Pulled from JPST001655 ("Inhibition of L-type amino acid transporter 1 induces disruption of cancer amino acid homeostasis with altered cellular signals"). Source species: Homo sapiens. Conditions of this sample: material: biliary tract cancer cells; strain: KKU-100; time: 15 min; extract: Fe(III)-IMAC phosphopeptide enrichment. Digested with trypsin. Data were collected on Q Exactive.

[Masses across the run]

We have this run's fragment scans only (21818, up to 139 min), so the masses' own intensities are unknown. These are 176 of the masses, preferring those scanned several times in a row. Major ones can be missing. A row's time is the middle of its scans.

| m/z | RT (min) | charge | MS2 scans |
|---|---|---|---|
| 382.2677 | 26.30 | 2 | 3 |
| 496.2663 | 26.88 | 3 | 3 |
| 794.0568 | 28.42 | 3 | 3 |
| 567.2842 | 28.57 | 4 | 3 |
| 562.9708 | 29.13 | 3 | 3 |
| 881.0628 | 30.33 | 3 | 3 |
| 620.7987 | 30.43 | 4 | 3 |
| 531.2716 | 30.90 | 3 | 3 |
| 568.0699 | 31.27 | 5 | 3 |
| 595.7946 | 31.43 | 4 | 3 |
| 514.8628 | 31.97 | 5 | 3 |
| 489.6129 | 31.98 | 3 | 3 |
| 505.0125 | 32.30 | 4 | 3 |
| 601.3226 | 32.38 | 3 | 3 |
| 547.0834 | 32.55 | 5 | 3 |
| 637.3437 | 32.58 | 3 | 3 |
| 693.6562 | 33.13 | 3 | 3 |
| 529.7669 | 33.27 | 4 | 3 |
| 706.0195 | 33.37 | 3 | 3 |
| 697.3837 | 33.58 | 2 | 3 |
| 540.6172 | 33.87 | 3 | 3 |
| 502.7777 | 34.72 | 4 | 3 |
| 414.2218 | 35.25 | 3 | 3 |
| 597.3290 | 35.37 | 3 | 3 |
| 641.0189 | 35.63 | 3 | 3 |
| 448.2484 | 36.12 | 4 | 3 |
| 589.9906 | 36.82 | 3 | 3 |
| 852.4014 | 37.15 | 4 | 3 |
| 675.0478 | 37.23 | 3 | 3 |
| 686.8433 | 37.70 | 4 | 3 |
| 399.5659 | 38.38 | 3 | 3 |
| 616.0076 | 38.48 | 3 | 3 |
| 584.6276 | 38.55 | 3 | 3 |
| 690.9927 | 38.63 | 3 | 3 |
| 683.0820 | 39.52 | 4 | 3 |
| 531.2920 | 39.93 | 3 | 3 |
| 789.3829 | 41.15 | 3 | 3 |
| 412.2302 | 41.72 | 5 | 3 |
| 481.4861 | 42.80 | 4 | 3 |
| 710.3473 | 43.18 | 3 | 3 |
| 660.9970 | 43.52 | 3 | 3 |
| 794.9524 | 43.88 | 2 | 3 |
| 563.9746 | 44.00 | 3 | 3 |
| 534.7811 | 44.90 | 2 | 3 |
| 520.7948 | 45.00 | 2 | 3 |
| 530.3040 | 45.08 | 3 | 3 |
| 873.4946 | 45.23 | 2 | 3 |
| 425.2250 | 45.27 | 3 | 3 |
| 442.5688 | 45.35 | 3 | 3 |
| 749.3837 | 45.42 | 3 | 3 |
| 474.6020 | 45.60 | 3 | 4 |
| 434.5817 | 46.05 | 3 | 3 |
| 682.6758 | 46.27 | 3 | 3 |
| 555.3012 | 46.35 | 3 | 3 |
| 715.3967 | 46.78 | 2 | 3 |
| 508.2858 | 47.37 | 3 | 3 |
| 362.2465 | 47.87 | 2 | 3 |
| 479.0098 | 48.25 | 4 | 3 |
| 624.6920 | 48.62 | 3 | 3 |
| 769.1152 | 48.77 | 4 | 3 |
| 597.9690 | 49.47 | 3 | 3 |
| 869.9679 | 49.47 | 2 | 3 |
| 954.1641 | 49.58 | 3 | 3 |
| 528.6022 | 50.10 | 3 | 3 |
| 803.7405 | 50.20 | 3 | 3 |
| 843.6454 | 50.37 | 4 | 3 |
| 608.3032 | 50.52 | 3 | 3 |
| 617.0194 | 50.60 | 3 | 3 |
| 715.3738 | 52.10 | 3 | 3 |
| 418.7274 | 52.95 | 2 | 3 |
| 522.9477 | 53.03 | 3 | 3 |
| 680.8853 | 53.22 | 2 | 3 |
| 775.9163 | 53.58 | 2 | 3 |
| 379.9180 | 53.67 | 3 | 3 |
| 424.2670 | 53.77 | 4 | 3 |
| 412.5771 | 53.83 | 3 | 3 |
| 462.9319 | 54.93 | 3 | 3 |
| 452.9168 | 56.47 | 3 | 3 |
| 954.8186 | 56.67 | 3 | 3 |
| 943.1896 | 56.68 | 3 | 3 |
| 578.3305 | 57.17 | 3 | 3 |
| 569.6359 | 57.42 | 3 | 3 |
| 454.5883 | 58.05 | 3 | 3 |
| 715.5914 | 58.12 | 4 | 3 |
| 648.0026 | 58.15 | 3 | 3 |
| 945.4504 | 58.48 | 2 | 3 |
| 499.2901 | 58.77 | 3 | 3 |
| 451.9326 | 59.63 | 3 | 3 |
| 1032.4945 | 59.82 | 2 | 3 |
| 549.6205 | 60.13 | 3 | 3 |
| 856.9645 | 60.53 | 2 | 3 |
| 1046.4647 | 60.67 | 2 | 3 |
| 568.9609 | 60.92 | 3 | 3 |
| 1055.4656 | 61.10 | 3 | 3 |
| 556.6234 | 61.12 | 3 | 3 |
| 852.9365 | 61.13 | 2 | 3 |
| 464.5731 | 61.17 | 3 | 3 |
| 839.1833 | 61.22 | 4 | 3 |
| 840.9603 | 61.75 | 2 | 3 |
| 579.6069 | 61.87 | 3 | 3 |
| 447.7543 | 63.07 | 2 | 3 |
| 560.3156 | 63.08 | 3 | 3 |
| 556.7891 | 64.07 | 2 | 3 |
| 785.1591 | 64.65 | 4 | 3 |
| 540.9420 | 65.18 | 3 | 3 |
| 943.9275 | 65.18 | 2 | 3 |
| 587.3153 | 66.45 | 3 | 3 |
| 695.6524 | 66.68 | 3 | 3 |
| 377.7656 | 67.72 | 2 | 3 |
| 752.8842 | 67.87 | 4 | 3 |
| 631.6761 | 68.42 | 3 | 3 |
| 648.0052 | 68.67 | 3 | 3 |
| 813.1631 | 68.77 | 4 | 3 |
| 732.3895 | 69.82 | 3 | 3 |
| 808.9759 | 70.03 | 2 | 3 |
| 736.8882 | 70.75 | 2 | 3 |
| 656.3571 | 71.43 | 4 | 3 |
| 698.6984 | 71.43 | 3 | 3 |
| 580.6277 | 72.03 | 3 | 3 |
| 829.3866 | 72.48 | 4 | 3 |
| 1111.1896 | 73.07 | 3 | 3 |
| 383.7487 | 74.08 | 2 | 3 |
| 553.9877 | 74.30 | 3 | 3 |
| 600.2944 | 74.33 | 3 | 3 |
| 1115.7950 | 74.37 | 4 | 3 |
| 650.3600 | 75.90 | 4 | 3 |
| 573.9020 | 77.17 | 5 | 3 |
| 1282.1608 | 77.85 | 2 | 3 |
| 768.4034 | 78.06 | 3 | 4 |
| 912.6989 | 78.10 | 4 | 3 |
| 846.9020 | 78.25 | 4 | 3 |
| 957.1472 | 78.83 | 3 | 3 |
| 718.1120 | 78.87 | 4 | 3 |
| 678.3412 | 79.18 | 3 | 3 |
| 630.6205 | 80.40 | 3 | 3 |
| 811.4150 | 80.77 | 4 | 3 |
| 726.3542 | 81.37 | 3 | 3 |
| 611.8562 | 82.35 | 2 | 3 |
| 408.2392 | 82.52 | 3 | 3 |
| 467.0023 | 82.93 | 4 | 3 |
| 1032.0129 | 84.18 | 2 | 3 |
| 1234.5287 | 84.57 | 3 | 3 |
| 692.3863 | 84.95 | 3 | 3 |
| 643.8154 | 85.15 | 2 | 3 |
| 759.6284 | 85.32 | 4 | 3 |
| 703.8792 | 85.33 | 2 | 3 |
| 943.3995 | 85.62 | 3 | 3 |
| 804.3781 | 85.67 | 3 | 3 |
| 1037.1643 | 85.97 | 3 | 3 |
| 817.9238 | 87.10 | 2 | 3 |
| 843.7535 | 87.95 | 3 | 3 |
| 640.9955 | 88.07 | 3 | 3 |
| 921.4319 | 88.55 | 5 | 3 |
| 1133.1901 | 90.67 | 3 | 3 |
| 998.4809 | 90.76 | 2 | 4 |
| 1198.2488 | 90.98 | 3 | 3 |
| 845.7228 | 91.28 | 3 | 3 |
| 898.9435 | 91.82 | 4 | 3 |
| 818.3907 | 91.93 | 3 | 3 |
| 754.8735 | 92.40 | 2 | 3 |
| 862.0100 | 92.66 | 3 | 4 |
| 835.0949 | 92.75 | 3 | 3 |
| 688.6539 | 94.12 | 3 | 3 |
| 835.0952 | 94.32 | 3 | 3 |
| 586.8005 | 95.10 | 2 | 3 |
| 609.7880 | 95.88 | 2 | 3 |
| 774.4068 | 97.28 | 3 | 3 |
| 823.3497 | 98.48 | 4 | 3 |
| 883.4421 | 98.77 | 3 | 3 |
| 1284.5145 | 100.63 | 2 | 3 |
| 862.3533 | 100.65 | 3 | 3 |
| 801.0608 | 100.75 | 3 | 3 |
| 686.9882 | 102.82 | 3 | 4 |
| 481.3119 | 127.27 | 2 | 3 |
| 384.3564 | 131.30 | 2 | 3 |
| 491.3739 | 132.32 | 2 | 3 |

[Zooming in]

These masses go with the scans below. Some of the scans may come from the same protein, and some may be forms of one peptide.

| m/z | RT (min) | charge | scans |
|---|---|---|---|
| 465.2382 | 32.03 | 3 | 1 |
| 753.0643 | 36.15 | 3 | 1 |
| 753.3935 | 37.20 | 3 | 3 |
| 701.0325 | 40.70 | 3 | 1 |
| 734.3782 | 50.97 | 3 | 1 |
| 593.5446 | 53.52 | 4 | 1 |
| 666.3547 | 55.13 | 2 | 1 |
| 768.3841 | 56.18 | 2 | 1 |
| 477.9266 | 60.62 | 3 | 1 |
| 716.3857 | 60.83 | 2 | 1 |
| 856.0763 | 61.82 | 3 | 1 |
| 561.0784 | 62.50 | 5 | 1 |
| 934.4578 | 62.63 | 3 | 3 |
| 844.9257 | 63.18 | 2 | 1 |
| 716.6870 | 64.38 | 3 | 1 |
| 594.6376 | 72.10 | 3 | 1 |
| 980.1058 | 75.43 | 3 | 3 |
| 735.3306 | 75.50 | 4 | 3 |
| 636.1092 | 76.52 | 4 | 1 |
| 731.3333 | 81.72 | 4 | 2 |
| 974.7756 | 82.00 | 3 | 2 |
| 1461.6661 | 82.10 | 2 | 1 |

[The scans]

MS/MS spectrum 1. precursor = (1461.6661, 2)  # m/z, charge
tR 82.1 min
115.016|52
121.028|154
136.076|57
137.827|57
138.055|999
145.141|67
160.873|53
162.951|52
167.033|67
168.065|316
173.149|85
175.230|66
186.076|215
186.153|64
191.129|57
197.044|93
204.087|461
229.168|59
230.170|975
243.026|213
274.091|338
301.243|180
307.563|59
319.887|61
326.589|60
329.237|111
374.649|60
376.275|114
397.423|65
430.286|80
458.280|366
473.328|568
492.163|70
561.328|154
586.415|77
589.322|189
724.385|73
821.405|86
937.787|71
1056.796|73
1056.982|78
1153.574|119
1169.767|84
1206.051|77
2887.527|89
Match: [TMT6plex]-VEMYS[Phospho]GS[Phospho]DDDDDFNK[TMT6plex]LPK[TMT6plex]
Confidence: 85%
Peak labels: 136.076 -> imm(Y) | 230.170 -> intact tag | 301.243 -> a1 | 329.237 -> b1 | 376.275 -> y1 | 430.286 -> a2 | 458.280 -> b2 | 473.328 -> y2 | 561.328 -> a3 | 586.415 -> y3 | 589.322 -> b3 | 821.405 -> b5-H3PO4

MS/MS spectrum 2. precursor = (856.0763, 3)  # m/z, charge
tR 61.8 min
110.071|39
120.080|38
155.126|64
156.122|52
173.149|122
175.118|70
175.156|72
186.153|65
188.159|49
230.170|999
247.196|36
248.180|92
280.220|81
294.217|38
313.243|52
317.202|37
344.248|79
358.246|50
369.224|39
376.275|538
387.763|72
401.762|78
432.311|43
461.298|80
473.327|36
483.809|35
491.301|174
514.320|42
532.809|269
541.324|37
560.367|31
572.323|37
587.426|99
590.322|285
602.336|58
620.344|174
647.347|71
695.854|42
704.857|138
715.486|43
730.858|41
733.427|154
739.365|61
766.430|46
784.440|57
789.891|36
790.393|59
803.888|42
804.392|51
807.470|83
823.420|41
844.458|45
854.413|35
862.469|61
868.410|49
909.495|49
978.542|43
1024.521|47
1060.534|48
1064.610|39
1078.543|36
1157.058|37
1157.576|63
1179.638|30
Match: [TMT6plex]-K[TMT6plex]QSFDDNDS[Phospho]EELEDK[TMT6plex]
Confidence: 99%
Peak labels: 120.080 -> imm(F) | 230.170 -> intact tag | 294.217 -> b1^2+ | 358.246 -> b2^2+ | 376.275 -> y1 | 401.762 -> b3^2+ | 491.301 -> y2 | 532.809 -> b5^2+ | 587.426 -> b1 | 590.322 -> b6^2+ | 602.336 -> y3-H2O | 620.344 -> y3 | 647.347 -> b7^2+ | 695.854 -> b8-H2O^2+ | 704.857 -> b8^2+ | 715.486 -> b2 | 733.427 -> y4 | 739.365 -> b9-H3PO4^2+ | 803.888 -> b10-H3PO4^2+ | 804.392 -> b10-H3PO4^2+ M+1 | 823.420 -> precursor-H3PO4^3+ | 844.458 -> y5-H2O | 862.469 -> y5 | 868.410 -> b11-H3PO4^2+ | 1060.534 -> y7-H3PO4 | 1064.610 -> b5 | 1179.638 -> b6

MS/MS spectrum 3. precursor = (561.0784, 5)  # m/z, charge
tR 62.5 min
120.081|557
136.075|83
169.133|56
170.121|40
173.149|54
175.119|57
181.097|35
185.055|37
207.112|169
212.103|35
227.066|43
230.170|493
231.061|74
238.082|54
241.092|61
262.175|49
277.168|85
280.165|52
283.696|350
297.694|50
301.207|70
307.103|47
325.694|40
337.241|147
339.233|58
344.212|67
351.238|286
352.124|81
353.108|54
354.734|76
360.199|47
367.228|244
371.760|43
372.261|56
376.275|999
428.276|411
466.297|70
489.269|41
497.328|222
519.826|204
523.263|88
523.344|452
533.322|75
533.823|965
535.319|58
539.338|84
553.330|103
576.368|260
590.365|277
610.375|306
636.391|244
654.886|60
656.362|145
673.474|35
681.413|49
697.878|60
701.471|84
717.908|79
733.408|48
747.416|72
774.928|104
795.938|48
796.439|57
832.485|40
Match: [TMT6plex]-NK[TMT6plex]PGPNIES[Phospho]GNEDDDASFK[TMT6plex]
Confidence: 99%
Peak labels: 120.081 -> imm(F) | 212.103 -> int PN | 230.170 -> intact tag | 231.061 -> int DD | 262.175 -> y2^2+ | 344.212 -> b1 | 351.238 -> b2^2+ | 376.275 -> y1 | 428.276 -> b4^2+ | 523.344 -> y2 | 533.823 -> b6^2+ | 590.365 -> b7^2+ | 610.375 -> y3 | 654.886 -> b8^2+ | 673.474 -> a2 | 681.413 -> y4 | 701.471 -> b2 | 717.908 -> b10-H3PO4^2+ | 774.928 -> b11-H3PO4^2+ | 796.439 -> y5

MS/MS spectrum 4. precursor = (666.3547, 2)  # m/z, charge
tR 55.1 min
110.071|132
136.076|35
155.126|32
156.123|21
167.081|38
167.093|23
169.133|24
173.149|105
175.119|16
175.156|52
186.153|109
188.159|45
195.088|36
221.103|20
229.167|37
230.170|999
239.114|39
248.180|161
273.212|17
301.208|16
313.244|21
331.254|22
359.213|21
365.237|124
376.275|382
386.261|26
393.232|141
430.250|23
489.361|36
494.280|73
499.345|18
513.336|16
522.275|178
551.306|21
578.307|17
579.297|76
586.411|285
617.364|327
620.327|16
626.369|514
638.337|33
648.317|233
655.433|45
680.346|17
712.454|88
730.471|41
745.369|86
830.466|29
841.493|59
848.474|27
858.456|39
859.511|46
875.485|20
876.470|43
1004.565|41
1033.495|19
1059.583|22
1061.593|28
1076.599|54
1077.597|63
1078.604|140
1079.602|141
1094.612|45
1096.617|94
Match: [TMT6plex]-EYGS[Phospho]PLK[TMT6plex]
Confidence: 99%
Peak labels: 136.076 -> imm(Y) | 230.170 -> intact tag | 359.213 -> b1 | 376.275 -> y1 | 489.361 -> y2 | 494.280 -> a2 | 522.275 -> b2 | 551.306 -> a3 | 579.297 -> b3 | 586.411 -> y3 | 617.364 -> precursor-H3PO4^2+ | 648.317 -> b4-H3PO4 | 655.433 -> y4-H3PO4 | 712.454 -> y5-H3PO4 | 745.369 -> b5-H3PO4 | 858.456 -> b6-H3PO4

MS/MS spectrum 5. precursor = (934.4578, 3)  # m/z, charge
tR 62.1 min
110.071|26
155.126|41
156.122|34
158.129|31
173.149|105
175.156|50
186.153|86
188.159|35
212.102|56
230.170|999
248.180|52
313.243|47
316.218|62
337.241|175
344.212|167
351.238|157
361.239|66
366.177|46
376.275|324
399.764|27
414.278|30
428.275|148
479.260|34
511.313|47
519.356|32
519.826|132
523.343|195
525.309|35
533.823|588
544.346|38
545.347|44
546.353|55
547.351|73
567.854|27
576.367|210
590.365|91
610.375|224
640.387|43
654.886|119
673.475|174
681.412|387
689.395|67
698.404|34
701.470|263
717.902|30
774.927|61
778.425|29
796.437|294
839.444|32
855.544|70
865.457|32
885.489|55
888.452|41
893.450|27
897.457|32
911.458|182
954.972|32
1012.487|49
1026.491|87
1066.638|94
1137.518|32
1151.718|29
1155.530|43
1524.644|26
The same neutral mass as scan 3, in a different charge state and at about the same time. Recurring here: that scan's b6^2+, b7^2+, b8^2+, y1, y2, y3, y4 and y5.
Match: [TMT6plex]-NK[TMT6plex]PGPNIES[Phospho]GNEDDDASFK[TMT6plex]
Confidence: 99%
Peak labels: 212.102 -> int PN | 230.170 -> intact tag | 316.218 -> a1 | 344.212 -> b1 | 351.238 -> b2^2+ | 366.177 -> int PGPN | 376.275 -> y1 | 399.764 -> b3^2+ | 428.275 -> b4^2+ | 479.260 -> int PGPNI | 523.343 -> y2 | 525.309 -> b6-NH3^2+ | 533.823 -> b6^2+ | 590.365 -> b7^2+ | 610.375 -> y3 | 654.886 -> b8^2+ | 673.475 -> a2 | 681.412 -> y4 | 689.395 -> b9-H3PO4^2+ | 701.470 -> b2 | 717.902 -> b10-H3PO4^2+ | 774.927 -> b11-H3PO4^2+ | 778.425 -> y5-H2O | 796.437 -> y5 | 839.444 -> b12-H3PO4^2+ | 855.544 -> b4 | 893.450 -> y6-H2O | 911.458 -> y6 | 1026.491 -> y7 | 1066.638 -> b6 | 1137.518 -> y8-H2O | 1155.530 -> y8

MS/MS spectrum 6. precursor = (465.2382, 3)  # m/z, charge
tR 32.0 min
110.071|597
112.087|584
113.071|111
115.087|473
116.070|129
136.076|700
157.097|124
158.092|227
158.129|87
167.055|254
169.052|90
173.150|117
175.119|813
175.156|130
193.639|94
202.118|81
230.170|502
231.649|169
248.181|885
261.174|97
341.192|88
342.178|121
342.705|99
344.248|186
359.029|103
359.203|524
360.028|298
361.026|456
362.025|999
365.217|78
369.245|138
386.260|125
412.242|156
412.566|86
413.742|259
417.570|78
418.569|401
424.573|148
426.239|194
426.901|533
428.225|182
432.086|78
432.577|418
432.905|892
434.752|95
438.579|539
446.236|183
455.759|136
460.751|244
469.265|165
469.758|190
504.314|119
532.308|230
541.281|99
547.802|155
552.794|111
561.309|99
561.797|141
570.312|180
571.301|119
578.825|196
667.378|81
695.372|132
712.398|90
Match: [TMT6plex]-RYYRS[Phospho]PSR
Confidence: 98%
Peak labels: 112.087 -> imm(R-NH3) | 136.076 -> imm(Y) | 158.092 -> y1-NH3 | 175.119 -> y1 | 193.639 -> b1^2+ | 230.170 -> intact tag | 341.192 -> y3-H2O | 342.178 -> y3-NH3 | 359.203 -> y3 | 426.239 -> b4-NH3^2+ | 428.225 -> y4-H3PO4 | 432.577 -> precursor-H3PO4^3+ | 434.752 -> b4^2+ | 469.265 -> b5-H3PO4^2+ | 532.308 -> b2-NH3 | 561.309 -> b7-H3PO4^2+ | 695.372 -> b3-NH3 | 712.398 -> b3

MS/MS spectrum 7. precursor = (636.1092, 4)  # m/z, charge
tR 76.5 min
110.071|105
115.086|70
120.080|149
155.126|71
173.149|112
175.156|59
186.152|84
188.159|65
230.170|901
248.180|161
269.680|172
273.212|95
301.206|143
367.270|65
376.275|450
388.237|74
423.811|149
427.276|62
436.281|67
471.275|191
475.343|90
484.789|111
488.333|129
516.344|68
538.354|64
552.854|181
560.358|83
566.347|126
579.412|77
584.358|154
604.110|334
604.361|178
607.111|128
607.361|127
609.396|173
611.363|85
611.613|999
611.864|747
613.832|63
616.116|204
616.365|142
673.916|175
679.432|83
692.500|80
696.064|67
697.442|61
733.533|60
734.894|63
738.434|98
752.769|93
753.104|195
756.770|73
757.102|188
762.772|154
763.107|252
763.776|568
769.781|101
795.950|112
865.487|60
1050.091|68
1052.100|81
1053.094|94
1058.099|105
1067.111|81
Match: [TMT6plex]-AST[Phospho]LLRDEELEEIK[TMT6plex]K[TMT6plex]
Confidence: 95%
Other candidates: [TMT6plex]-AS[Phospho]TLLRDEELEEIK[TMT6plex]K[TMT6plex] (prob. 5%)
The peaks do not settle the modification site.
Peak labels (first sequence): 230.170 -> intact tag | 273.212 -> a1 | 301.206 -> b1 | 367.270 -> y2^2+ | 376.275 -> y1 | 388.237 -> b2 | 423.811 -> y3^2+ | 427.276 -> b6-H3PO4^2+ | 471.275 -> b3-H3PO4 | 484.789 -> b7-H3PO4^2+ | 488.333 -> y4^2+ | 552.854 -> y5^2+ | 584.358 -> b4-H3PO4 | 609.396 -> y6^2+ | 611.613 -> precursor-H3PO4^4+ | 611.864 -> precursor-H3PO4^4+ M+1 | 613.832 -> b9-H3PO4^2+ | 673.916 -> y7^2+ | 697.442 -> b5-H3PO4 | 733.533 -> y2 | 734.894 -> b11-H3PO4^2+ | 738.434 -> y8^2+ | 795.950 -> y9^2+ | 865.487 -> y10-NH3^2+

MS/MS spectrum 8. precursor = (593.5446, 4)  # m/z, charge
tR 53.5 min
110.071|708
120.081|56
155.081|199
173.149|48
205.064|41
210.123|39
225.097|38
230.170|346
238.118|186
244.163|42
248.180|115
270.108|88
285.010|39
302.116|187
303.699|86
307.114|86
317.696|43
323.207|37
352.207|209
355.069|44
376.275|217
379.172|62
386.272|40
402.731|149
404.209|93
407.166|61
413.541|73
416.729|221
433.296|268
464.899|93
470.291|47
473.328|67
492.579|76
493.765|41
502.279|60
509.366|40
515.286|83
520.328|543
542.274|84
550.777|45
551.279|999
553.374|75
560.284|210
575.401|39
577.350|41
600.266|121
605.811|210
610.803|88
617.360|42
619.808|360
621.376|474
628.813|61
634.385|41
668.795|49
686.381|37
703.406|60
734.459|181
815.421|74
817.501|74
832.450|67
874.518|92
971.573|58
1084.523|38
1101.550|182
Match: [TMT6plex]-RTFS[Phospho]EPGDHPGM[Oxidation]LTSGK[TMT6plex]
Confidence: 99%
Peak labels: 110.071 -> imm(H) | 120.081 -> imm(F) | 155.081 -> int PG | 205.064 -> int GM[Oxidation] | 230.170 -> intact tag | 244.163 -> b2^2+ | 270.108 -> int PGD | 302.116 -> int PGM[Oxidation] | 317.696 -> b3^2+ | 352.207 -> b4-H3PO4^2+ | 376.275 -> y1 | 386.272 -> b1 | 407.166 -> int PGDH | 416.729 -> b5-H3PO4^2+ | 433.296 -> y2 | 470.291 -> b2-NH3 | 493.765 -> b7-H3PO4^2+ | 520.328 -> y3 | 551.279 -> b8-H3PO4^2+ | 600.266 -> b8^2+ | 617.360 -> b3-NH3 | 619.808 -> b9-H3PO4^2+ | 621.376 -> y4 | 634.385 -> b3 | 668.795 -> b9^2+ | 703.406 -> b4-H3PO4 | 734.459 -> y5 | 817.501 -> y6-CH4SO | 832.450 -> b5-H3PO4 | 874.518 -> y7-CH4SO | 971.573 -> y8-CH4SO | 1101.550 -> b8-H3PO4

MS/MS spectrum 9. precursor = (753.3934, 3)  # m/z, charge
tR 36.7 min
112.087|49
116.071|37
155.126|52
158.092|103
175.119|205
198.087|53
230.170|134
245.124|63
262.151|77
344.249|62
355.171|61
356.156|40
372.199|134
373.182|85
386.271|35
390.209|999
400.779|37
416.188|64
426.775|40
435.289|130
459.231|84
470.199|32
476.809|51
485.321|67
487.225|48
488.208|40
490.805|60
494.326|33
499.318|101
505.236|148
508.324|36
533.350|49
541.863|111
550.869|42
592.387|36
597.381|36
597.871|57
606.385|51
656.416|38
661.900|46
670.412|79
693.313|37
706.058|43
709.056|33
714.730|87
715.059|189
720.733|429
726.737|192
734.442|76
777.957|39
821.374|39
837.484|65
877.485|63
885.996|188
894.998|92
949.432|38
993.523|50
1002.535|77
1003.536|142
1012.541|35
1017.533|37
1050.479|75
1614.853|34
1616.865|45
Match: [TMT6plex]-RK[TMT6plex]GS[Phospho]QITQQSTNQSR via the M+1 peak
Confidence: 75%
Peak labels: 112.087 -> imm(R-NH3) | 158.092 -> y1-NH3 | 175.119 -> y1 | 230.170 -> intact tag | 245.124 -> y2-NH3 | 262.151 -> y2 | 372.199 -> y3-H2O | 373.182 -> y3-NH3 | 386.271 -> b1 | 390.209 -> y3 | 400.779 -> b3^2+ | 435.289 -> b4-H3PO4^2+ | 487.225 -> y4-NH3 | 499.318 -> b5-H3PO4^2+ | 606.385 -> b7-H3PO4^2+ | 670.412 -> b8-H3PO4^2+ | 734.442 -> b9-H3PO4^2+ | 777.957 -> b10-H3PO4^2+

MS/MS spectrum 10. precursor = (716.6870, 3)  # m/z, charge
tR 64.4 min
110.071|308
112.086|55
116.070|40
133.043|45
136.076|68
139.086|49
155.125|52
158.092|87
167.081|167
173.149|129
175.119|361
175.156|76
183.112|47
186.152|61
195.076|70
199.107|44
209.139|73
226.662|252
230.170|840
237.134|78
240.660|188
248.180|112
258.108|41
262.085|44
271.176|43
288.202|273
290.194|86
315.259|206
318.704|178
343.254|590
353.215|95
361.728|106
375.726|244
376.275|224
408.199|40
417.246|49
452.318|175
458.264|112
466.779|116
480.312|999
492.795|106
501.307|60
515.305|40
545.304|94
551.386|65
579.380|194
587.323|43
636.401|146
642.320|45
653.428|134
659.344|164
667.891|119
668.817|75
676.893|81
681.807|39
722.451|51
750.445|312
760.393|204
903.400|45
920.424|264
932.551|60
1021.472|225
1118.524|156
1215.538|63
Match: [TMT6plex]-LHVGNIS[Phospho]PTC[Carbamidomethyl]TNQELR
Confidence: 99%
Peak labels: 110.071 -> imm(H) | 112.086 -> imm(R-NH3) | 133.043 -> imm(C(cam)) | 158.092 -> y1-NH3 | 175.119 -> y1 | 199.107 -> int PT | 209.139 -> int HV-CO | 230.170 -> intact tag | 237.134 -> int HV | 240.660 -> b2^2+ | 258.108 -> int QE | 262.085 -> int TC[Carbamidomethyl] | 271.176 -> y2-NH3 | 288.202 -> y2 | 290.194 -> b3^2+ | 315.259 -> a1 | 318.704 -> b4^2+ | 343.254 -> b1 | 375.726 -> b5^2+ | 408.199 -> int HVGN | 417.246 -> y3 | 452.318 -> a2 | 466.779 -> b7-H3PO4^2+ | 480.312 -> b2 | 515.305 -> b8-H3PO4^2+ | 545.304 -> y4 | 551.386 -> a3 | 579.380 -> b3 | 636.401 -> b4 | 642.320 -> y5-NH3 | 659.344 -> y5 | 722.451 -> a5 | 750.445 -> b5 | 760.393 -> y6 | 903.400 -> y15^2+ | 920.424 -> y7 | 932.551 -> b7-H3PO4 | 1021.472 -> y8 | 1118.524 -> y9

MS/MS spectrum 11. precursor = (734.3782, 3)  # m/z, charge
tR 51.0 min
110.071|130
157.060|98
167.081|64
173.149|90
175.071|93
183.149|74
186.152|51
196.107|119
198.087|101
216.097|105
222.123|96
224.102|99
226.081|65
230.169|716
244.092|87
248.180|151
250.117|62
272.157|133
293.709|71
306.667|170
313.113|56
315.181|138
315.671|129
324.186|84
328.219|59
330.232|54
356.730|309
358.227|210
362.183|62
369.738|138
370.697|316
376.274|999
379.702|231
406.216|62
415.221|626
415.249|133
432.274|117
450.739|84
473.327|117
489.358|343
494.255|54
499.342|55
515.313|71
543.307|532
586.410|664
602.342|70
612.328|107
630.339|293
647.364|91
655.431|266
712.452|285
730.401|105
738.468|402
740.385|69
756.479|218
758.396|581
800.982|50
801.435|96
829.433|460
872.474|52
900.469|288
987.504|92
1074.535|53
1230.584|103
Match: [TMT6plex]-QGQSQAASSSSVTS[Phospho]PIK[TMT6plex]
Confidence: 98%
Peak labels: 157.060 -> int SS-H2O | 175.071 -> int SS | 198.087 -> int QS-H2O | 216.097 -> int QS | 230.169 -> intact tag | 293.709 -> y3^2+ | 328.219 -> y4-H3PO4^2+ | 330.232 -> a1 | 358.227 -> b1 | 376.274 -> y1 | 415.249 -> b2 | 489.358 -> y2 | 515.313 -> a3 | 543.307 -> b3 | 586.410 -> y3 | 602.342 -> y10-H3PO4^2+ | 612.328 -> b4-H2O | 630.339 -> b4 | 655.431 -> y4-H3PO4 | 730.401 -> a5 | 740.385 -> b5-H2O | 756.479 -> y5-H3PO4 | 758.396 -> b5 | 801.435 -> a6 | 829.433 -> b6 | 872.474 -> a7 | 900.469 -> b7 | 987.504 -> b8 | 1074.535 -> b9 | 1230.584 -> b11-H2O

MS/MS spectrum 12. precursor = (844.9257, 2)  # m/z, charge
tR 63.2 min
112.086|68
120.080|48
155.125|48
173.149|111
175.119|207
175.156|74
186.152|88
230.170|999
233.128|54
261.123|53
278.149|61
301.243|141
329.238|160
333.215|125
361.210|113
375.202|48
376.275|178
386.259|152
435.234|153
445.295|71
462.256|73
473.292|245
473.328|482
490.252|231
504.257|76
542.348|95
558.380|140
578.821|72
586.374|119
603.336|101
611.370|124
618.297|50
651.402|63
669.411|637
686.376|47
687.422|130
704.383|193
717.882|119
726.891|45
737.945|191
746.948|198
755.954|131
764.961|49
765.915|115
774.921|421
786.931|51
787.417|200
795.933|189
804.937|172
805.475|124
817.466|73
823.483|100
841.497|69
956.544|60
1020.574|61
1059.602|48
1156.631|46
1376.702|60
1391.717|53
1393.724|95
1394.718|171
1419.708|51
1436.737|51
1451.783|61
Match: [TMT6plex]-MEITIRNS[Phospho]PYR
Confidence: 99%
Peak labels: 112.086 -> imm(R-NH3) | 175.119 -> y1 | 230.170 -> intact tag | 333.215 -> a1 | 361.210 -> b1 | 435.234 -> y3 | 462.256 -> a2 | 490.252 -> b2 | 504.257 -> y4-H3PO4 | 578.821 -> b8-H3PO4^2+ | 603.336 -> b3 | 618.297 -> y5-H3PO4 | 686.376 -> b4-H2O | 704.383 -> b4 | 795.933 -> precursor-H3PO4^2+ | 817.466 -> b5 | 956.544 -> b6-NH3 | 1156.631 -> b8-H3PO4

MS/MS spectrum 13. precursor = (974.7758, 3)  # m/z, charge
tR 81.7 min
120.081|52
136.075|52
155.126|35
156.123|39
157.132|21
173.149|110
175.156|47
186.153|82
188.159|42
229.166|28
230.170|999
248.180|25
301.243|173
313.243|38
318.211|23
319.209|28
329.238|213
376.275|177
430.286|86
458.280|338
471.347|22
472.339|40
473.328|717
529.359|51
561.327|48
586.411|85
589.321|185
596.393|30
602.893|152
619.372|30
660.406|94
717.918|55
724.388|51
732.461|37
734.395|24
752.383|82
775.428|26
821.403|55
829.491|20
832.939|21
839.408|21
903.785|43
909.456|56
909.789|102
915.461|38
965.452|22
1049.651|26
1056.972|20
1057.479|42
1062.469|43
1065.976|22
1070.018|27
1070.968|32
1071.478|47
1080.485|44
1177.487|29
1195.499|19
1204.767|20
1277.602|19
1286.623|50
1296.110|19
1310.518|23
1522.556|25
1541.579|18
The same neutral mass as scan 1, at another charge and at about the same time. Recurring here: scan 1's b1, b2, b3, y1, y2 and y3.
Match: [TMT6plex]-VEMYS[Phospho]GS[Phospho]DDDDDFNK[TMT6plex]LPK[TMT6plex]
Confidence: 99%
Peak labels: 120.081 -> imm(F) | 136.075 -> imm(Y) | 230.170 -> intact tag | 301.243 -> a1 | 329.238 -> b1 | 376.275 -> y1 | 430.286 -> a2 | 458.280 -> b2 | 471.347 -> int K[TMT6plex]L | 472.339 -> y4^2+ | 473.328 -> y2 | 529.359 -> y5^2+ | 561.327 -> a3 | 586.411 -> y3 | 589.321 -> b3 | 602.893 -> y6^2+ | 619.372 -> int FNK[TMT6plex] | 660.406 -> y7^2+ | 717.918 -> y8^2+ | 724.388 -> a4 | 732.461 -> int FNK[TMT6plex]L | 752.383 -> b4 | 775.428 -> y9^2+ | 821.403 -> b5-H3PO4 | 832.939 -> y10^2+ | 965.452 -> y12-NH3^2+

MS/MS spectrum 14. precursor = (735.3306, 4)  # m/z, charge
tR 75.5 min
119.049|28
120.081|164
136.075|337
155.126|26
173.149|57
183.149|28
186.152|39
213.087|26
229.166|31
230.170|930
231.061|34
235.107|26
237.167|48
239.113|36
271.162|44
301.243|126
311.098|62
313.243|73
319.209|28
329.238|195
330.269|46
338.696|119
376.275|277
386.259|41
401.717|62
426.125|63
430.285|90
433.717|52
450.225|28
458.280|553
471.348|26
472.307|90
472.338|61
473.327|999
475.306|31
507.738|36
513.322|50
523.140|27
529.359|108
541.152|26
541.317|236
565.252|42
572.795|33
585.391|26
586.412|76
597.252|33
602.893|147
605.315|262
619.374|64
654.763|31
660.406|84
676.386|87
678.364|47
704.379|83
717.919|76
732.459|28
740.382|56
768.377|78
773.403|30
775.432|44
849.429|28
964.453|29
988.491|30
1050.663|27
Relative to scan 1, this peptide measures about 15.98 Da heavier. Recurring here: that scan's b1, b2, y1, y2 and y3.
Match: [TMT6plex]-VEM[Oxidation]YS[Phospho]GS[Phospho]DDDDDFNK[TMT6plex]LPK[TMT6plex]
Confidence: 95%
Peak labels: 120.081 -> imm(F) | 136.075 -> imm(Y) | 230.170 -> intact tag | 231.061 -> int DD | 237.167 -> y2^2+ | 301.243 -> a1 | 329.238 -> b1 | 376.275 -> y1 | 430.285 -> a2 | 458.280 -> b2 | 471.348 -> int K[TMT6plex]L | 472.307 -> int NK[TMT6plex] | 472.338 -> y4^2+ | 473.327 -> y2 | 529.359 -> y5^2+ | 541.317 -> b3-CH4SO | 585.391 -> int NK[TMT6plex]L | 586.412 -> y3 | 602.893 -> y6^2+ | 605.315 -> b3 | 619.374 -> int FNK[TMT6plex] | 660.406 -> y7^2+ | 704.379 -> b4-CH4SO | 717.919 -> y8^2+ | 732.459 -> int FNK[TMT6plex]L | 740.382 -> a4 | 768.377 -> b4 | 775.432 -> y9^2+

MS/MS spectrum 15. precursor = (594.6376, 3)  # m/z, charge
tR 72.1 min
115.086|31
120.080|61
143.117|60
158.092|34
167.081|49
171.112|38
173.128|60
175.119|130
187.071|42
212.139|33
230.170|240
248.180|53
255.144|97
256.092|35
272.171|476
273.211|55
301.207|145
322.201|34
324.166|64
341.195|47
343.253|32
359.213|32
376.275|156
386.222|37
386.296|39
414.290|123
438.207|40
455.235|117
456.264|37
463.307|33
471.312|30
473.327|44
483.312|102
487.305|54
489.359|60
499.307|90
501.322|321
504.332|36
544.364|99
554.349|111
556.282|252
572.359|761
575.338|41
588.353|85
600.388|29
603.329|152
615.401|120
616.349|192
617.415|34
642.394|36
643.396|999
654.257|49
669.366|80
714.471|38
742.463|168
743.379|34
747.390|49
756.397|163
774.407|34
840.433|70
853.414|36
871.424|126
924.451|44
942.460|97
Match: [TMT6plex]-ALSAAVADSLTNS[Phospho]PR
Confidence: 99%
Peak labels: 143.117 -> int AV-CO | 158.092 -> y1-NH3 | 171.112 -> int AV | 175.119 -> y1 | 187.071 -> int AD | 230.170 -> intact tag | 255.144 -> y2-NH3 | 272.171 -> y2 | 273.211 -> a1 | 301.207 -> b1 | 341.195 -> y3-H3PO4 | 386.296 -> a2 | 414.290 -> b2 | 455.235 -> y4-H3PO4 | 473.327 -> a3 | 483.312 -> b3-H2O | 501.322 -> b3 | 544.364 -> a4 | 554.349 -> b4-H2O | 556.282 -> y5-H3PO4 | 572.359 -> b4 | 615.401 -> a5 | 643.396 -> b5 | 654.257 -> y5 | 669.366 -> y6-H3PO4 | 714.471 -> a6 | 742.463 -> b6 | 756.397 -> y7-H3PO4 | 871.424 -> y8-H3PO4 | 942.460 -> y9-H3PO4

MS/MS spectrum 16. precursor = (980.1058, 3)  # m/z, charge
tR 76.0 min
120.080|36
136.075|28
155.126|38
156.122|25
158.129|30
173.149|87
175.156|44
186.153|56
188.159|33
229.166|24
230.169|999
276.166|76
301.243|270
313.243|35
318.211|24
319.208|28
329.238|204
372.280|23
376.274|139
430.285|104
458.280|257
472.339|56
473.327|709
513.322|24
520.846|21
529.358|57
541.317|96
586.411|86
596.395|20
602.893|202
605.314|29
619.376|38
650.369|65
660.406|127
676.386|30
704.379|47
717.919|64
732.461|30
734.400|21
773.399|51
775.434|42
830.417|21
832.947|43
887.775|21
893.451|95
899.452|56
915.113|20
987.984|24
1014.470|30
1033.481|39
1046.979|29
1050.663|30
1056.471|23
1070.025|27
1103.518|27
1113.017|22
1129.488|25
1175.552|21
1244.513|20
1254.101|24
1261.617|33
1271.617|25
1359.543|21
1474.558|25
Match: [TMT6plex]-VEM[Oxidation]Y[Phospho]S[Phospho]GSDDDDDFNK[TMT6plex]LPK[TMT6plex]
Confidence: 35%
Other candidates: [TMT6plex]-VEM[Oxidation]YS[Phospho]GS[Phospho]DDDDDFNK[TMT6plex]LPK[TMT6plex] (prob. 35%); [TMT6plex]-VEM[Oxidation]Y[Phospho]SGS[Phospho]DDDDDFNK[TMT6plex]LPK[TMT6plex] (prob. 25%)
The peaks do not settle the modification site.
Peak labels (first sequence): 120.080 -> imm(F) | 136.075 -> imm(Y) | 230.169 -> intact tag | 301.243 -> a1 | 329.238 -> b1 | 376.274 -> y1 | 430.285 -> a2 | 458.280 -> b2 | 472.339 -> y4^2+ | 473.327 -> y2 | 520.846 -> y5-NH3^2+ | 529.358 -> y5^2+ | 541.317 -> b3-CH4SO | 586.411 -> y3 | 602.893 -> y6^2+ | 605.314 -> b3 | 619.376 -> int FNK[TMT6plex] | 660.406 -> y7^2+ | 717.919 -> y8^2+ | 732.461 -> int FNK[TMT6plex]L | 734.400 -> int DFNK[TMT6plex] | 775.434 -> y9^2+ | 832.947 -> y10^2+

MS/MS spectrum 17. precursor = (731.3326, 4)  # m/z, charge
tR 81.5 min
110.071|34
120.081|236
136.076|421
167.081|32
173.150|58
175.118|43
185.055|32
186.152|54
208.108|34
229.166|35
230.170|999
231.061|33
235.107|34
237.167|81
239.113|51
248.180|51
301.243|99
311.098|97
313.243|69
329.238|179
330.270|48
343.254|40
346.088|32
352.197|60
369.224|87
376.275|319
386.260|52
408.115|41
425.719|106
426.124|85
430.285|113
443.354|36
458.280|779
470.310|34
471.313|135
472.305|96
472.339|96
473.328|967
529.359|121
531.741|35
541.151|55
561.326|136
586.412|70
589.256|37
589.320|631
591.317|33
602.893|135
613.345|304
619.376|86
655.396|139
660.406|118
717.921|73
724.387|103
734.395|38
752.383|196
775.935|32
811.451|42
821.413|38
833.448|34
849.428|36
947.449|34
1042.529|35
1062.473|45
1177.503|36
The same neutral mass as scan 13, at another charge and at about the same time. Shared peaks include that scan's y1, y2, y3, y4^2+, y5^2+, y6^2+, y7^2+ and y8^2+.
Match: [TMT6plex]-VEMYS[Phospho]GS[Phospho]DDDDDFNK[TMT6plex]LPK[TMT6plex]
Confidence: 98%
Peak labels: 120.081 -> imm(F) | 136.076 -> imm(Y) | 230.170 -> intact tag | 231.061 -> int DD | 237.167 -> y2^2+ | 301.243 -> a1 | 329.238 -> b1 | 346.088 -> int DDD | 376.275 -> y1 | 430.285 -> a2 | 458.280 -> b2 | 472.305 -> int NK[TMT6plex] | 472.339 -> y4^2+ | 473.328 -> y2 | 529.359 -> y5^2+ | 561.326 -> a3 | 586.412 -> y3 | 589.320 -> b3 | 602.893 -> y6^2+ | 619.376 -> int FNK[TMT6plex] | 660.406 -> y7^2+ | 717.921 -> y8^2+ | 724.387 -> a4 | 752.383 -> b4

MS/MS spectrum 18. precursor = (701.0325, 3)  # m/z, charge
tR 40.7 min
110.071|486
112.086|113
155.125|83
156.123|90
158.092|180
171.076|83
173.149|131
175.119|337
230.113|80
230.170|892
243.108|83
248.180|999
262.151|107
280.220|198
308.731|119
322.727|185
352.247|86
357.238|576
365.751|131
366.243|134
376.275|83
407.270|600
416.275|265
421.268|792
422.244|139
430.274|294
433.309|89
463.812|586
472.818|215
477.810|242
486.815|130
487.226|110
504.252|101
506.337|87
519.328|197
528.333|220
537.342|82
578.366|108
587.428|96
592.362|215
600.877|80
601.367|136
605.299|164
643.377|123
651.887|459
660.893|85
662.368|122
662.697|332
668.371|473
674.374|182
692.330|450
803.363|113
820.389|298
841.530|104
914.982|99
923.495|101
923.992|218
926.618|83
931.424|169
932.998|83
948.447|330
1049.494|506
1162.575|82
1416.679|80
Match: [TMT6plex]-K[TMT6plex]GS[Phospho]QITQQSTNQSR
Confidence: 99%
Peak labels: 112.086 -> imm(R-NH3) | 158.092 -> y1-NH3 | 175.119 -> y1 | 230.113 -> int TQ | 230.170 -> intact tag | 243.108 -> int NQ | 262.151 -> y2 | 322.727 -> b2^2+ | 357.238 -> b3-H3PO4^2+ | 421.268 -> b4-H3PO4^2+ | 477.810 -> b5-H3PO4^2+ | 487.226 -> y4-NH3 | 504.252 -> y4 | 528.333 -> b6-H3PO4^2+ | 587.428 -> b1 | 592.362 -> b7-H3PO4^2+ | 605.299 -> y5 | 668.371 -> precursor-H3PO4^3+ | 692.330 -> y6 | 803.363 -> y7-NH3 | 820.389 -> y7 | 841.530 -> b4-H3PO4 | 931.424 -> y8-NH3 | 948.447 -> y8 | 1049.494 -> y9 | 1162.575 -> y10 | 1416.679 -> y13-H3PO4

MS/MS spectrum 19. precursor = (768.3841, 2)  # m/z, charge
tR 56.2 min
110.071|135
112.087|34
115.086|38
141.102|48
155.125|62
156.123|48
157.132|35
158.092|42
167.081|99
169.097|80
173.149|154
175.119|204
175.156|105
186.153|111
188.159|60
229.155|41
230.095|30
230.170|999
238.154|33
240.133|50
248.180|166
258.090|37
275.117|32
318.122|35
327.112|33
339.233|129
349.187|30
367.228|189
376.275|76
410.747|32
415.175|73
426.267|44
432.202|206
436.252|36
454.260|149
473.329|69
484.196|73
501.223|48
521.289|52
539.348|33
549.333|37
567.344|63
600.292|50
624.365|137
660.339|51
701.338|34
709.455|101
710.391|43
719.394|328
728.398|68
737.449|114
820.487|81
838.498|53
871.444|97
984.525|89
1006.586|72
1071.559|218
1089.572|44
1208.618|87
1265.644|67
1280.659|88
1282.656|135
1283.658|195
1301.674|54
Match: [TMT6plex]-HSLGLTVS[Phospho]PC[Carbamidomethyl]R
Confidence: 99%
Peak labels: 110.071 -> imm(H) | 112.087 -> imm(R-NH3) | 158.092 -> y1-NH3 | 175.119 -> y1 | 230.095 -> int PC[Carbamidomethyl]-CO | 230.170 -> intact tag | 258.090 -> int PC[Carbamidomethyl] | 318.122 -> y2-NH3 | 339.233 -> a1 | 367.228 -> b1 | 410.747 -> b6-H2O^2+ | 415.175 -> y3-NH3 | 426.267 -> a2 | 432.202 -> y3 | 436.252 -> b2-H2O | 454.260 -> b2 | 501.223 -> y4-H3PO4 | 539.348 -> a3 | 549.333 -> b3-H2O | 567.344 -> b3 | 600.292 -> y5-H3PO4 | 624.365 -> b4 | 701.338 -> y6-H3PO4 | 709.455 -> a5 | 719.394 -> precursor-H3PO4^2+ | 737.449 -> b5 | 820.487 -> b6-H2O | 838.498 -> b6 | 871.444 -> y8-H3PO4 | 984.525 -> y9-H3PO4 | 1006.586 -> b8-H3PO4 | 1071.559 -> y10-H3PO4

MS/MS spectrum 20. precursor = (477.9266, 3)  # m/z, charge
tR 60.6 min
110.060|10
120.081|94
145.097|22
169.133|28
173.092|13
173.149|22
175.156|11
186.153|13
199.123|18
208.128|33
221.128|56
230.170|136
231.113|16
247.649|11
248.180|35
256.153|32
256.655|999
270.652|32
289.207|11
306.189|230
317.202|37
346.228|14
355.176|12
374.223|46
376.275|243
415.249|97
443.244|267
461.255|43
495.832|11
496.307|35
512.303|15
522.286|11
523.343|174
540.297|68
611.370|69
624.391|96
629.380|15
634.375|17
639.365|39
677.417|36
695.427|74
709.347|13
Match: [TMT6plex]-SGS[Phospho]PVATFK[TMT6plex]
Confidence: 99%
Peak labels: 120.081 -> imm(F) | 230.170 -> intact tag | 289.207 -> a1 | 317.202 -> b1 | 346.228 -> a2 | 374.223 -> b2 | 376.275 -> y1 | 443.244 -> b3-H3PO4 | 523.343 -> y2 | 540.297 -> b4-H3PO4 | 624.391 -> y3 | 639.365 -> b5-H3PO4 | 677.417 -> y4-H2O | 695.427 -> y4

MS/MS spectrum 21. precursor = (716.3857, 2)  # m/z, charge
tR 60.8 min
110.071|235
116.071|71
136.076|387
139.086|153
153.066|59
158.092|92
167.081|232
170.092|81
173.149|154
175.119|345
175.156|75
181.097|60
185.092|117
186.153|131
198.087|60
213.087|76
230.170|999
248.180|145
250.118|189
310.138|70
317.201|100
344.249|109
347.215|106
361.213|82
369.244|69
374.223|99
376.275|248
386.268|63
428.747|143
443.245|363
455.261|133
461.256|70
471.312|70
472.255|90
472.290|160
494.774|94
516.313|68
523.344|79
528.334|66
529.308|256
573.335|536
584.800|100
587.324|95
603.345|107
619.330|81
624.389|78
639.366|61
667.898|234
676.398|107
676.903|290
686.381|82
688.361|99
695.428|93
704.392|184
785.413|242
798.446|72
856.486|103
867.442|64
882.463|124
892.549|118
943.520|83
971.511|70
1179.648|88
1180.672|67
Same neutral mass as scan 20, at another charge and at about the same time. Shared peaks include scan 20's b1, b2, y1, y2, y3 and y4.
Match: [TMT6plex]-SGS[Phospho]PVATFK[TMT6plex]
Confidence: 90%
Peak labels: 230.170 -> intact tag | 317.201 -> b1 | 374.223 -> b2 | 376.275 -> y1 | 443.245 -> b3-H3PO4 | 523.344 -> y2 | 624.389 -> y3 | 639.366 -> b5-H3PO4 | 695.428 -> y4

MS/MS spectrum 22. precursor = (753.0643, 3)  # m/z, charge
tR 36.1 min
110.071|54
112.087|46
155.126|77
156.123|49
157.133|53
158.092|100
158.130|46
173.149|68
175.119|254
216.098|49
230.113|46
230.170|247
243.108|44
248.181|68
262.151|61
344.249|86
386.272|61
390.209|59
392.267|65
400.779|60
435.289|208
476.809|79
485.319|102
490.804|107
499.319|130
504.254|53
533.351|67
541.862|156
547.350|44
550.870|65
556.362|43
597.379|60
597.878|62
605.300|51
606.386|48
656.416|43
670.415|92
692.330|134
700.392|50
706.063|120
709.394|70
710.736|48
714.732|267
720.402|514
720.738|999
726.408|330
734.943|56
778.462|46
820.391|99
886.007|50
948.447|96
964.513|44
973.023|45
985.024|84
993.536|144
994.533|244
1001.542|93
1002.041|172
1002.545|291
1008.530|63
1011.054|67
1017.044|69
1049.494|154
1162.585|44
Relative to scan 18, this peptide measures about 156.10 Da heavier. The peaks in common include scan 18's y2, y4, y5, y6, y7, y8, y9 and y10. Shifted by that mass, divided by the ion's charge: scan 18's b2^2+ to 400.779 (b3^2+ here).
Match: [TMT6plex]-RK[TMT6plex]GS[Phospho]QITQQSTNQSR
Confidence: 99%
Peak labels: 112.087 -> imm(R-NH3) | 158.092 -> y1-NH3 | 175.119 -> y1 | 230.170 -> intact tag | 262.151 -> y2 | 386.272 -> b1 | 390.209 -> y3 | 392.267 -> b3-NH3^2+ | 400.779 -> b3^2+ | 435.289 -> b4-H3PO4^2+ | 499.319 -> b5-H3PO4^2+ | 504.254 -> y4 | 605.300 -> y5 | 606.386 -> b7-H3PO4^2+ | 670.415 -> b8-H3PO4^2+ | 692.330 -> y6 | 720.402 -> precursor-H3PO4^3+ | 720.738 -> precursor-H3PO4^3+ M+1 | 820.391 -> y7 | 948.447 -> y8 | 1049.494 -> y9 | 1162.585 -> y10

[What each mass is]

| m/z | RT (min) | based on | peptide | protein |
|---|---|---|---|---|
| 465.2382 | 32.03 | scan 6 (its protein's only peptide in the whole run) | [TMT6plex]-RYYRS[Phospho]PSR | RSRP1 (rests on one peptide) |
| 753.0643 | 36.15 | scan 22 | [TMT6plex]-RK[TMT6plex]GS[Phospho]QITQQSTNQSR | CDK9 |
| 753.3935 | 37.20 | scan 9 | [TMT6plex]-RK[TMT6plex]GS[Phospho]QITQQSTNQSR via the M+1 peak (uncertain) | CDK9, if the peptide is right |
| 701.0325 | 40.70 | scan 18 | [TMT6plex]-K[TMT6plex]GS[Phospho]QITQQSTNQSR | CDK9 |
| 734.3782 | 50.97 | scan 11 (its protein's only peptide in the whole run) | [TMT6plex]-QGQSQAASSSSVTS[Phospho]PIK[TMT6plex] | CCNT2 (rests on one peptide) |
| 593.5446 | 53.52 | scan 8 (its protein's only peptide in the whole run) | [TMT6plex]-RTFS[Phospho]EPGDHPGM[Oxidation]LTSGK[TMT6plex] | UCK1 (rests on one peptide) |
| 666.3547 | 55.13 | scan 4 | [TMT6plex]-EYGS[Phospho]PLK[TMT6plex] | CDK11B (or a close relative) |
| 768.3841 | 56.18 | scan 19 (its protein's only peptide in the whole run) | [TMT6plex]-HSLGLTVS[Phospho]PC[Carbamidomethyl]R | C14orf93 (rests on one peptide) |
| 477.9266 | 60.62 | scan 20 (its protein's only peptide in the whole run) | [TMT6plex]-SGS[Phospho]PVATFK[TMT6plex] | GRWD1 (rests on one peptide) |
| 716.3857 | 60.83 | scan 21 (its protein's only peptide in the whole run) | [TMT6plex]-SGS[Phospho]PVATFK[TMT6plex] | GRWD1 (rests on one peptide) |
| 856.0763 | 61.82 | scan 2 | [TMT6plex]-K[TMT6plex]QSFDDNDS[Phospho]EELEDK[TMT6plex] | EIF5B |
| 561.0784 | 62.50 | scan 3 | [TMT6plex]-NK[TMT6plex]PGPNIES[Phospho]GNEDDDASFK[TMT6plex] | EIF5B |
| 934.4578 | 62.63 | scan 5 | [TMT6plex]-NK[TMT6plex]PGPNIES[Phospho]GNEDDDASFK[TMT6plex] | EIF5B |
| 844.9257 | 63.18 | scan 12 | [TMT6plex]-MEITIRNS[Phospho]PYR | CDK11B (or a close relative) |
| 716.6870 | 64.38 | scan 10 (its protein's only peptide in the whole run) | [TMT6plex]-LHVGNIS[Phospho]PTC[Carbamidomethyl]TNQELR | RBM4B (rests on one peptide) |
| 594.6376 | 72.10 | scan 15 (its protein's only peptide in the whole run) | [TMT6plex]-ALSAAVADSLTNS[Phospho]PR | GSE1 (rests on one peptide) |
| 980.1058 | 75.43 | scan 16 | [TMT6plex]-VEM[Oxidation]Y[Phospho]S[Phospho]GSDDDDDFNK[TMT6plex]LPK[TMT6plex] (site uncertain) | EIF5B |
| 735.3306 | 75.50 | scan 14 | [TMT6plex]-VEM[Oxidation]YS[Phospho]GS[Phospho]DDDDDFNK[TMT6plex]LPK[TMT6plex] | EIF5B |
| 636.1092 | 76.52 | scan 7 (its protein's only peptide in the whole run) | [TMT6plex]-AST[Phospho]LLRDEELEEIK[TMT6plex]K[TMT6plex] (site uncertain) | CHP1 (rests on one peptide) |
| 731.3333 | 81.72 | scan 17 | [TMT6plex]-VEMYS[Phospho]GS[Phospho]DDDDDFNK[TMT6plex]LPK[TMT6plex] | EIF5B |
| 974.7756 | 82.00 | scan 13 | [TMT6plex]-VEMYS[Phospho]GS[Phospho]DDDDDFNK[TMT6plex]LPK[TMT6plex] | EIF5B |
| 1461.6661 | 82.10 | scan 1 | [TMT6plex]-VEMYS[Phospho]GS[Phospho]DDDDDFNK[TMT6plex]LPK[TMT6plex] | EIF5B |

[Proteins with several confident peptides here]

- Scans 1, 2, 3, 5, 13, 14, 16 and 17: 3 peptides of Eukaryotic translation initiation factor 5B (EIF5B, O60841). These scans cover residues 105-119, 131-148 and 206-224 of its 1220 residues.
- Scans 4 and 12: 2 peptides of Cyclin-dependent kinase 11B (CDK11B, P21127). These scans cover residues 58-68 and 586-592 of its 795 residues. Each could also come from a close relative.
- Scans 18 and 22: 2 peptides of Cyclin-dependent kinase 9 (CDK9, P50750). These scans cover residues 344-358 of its 372 residues. Scan 9 may belong here too.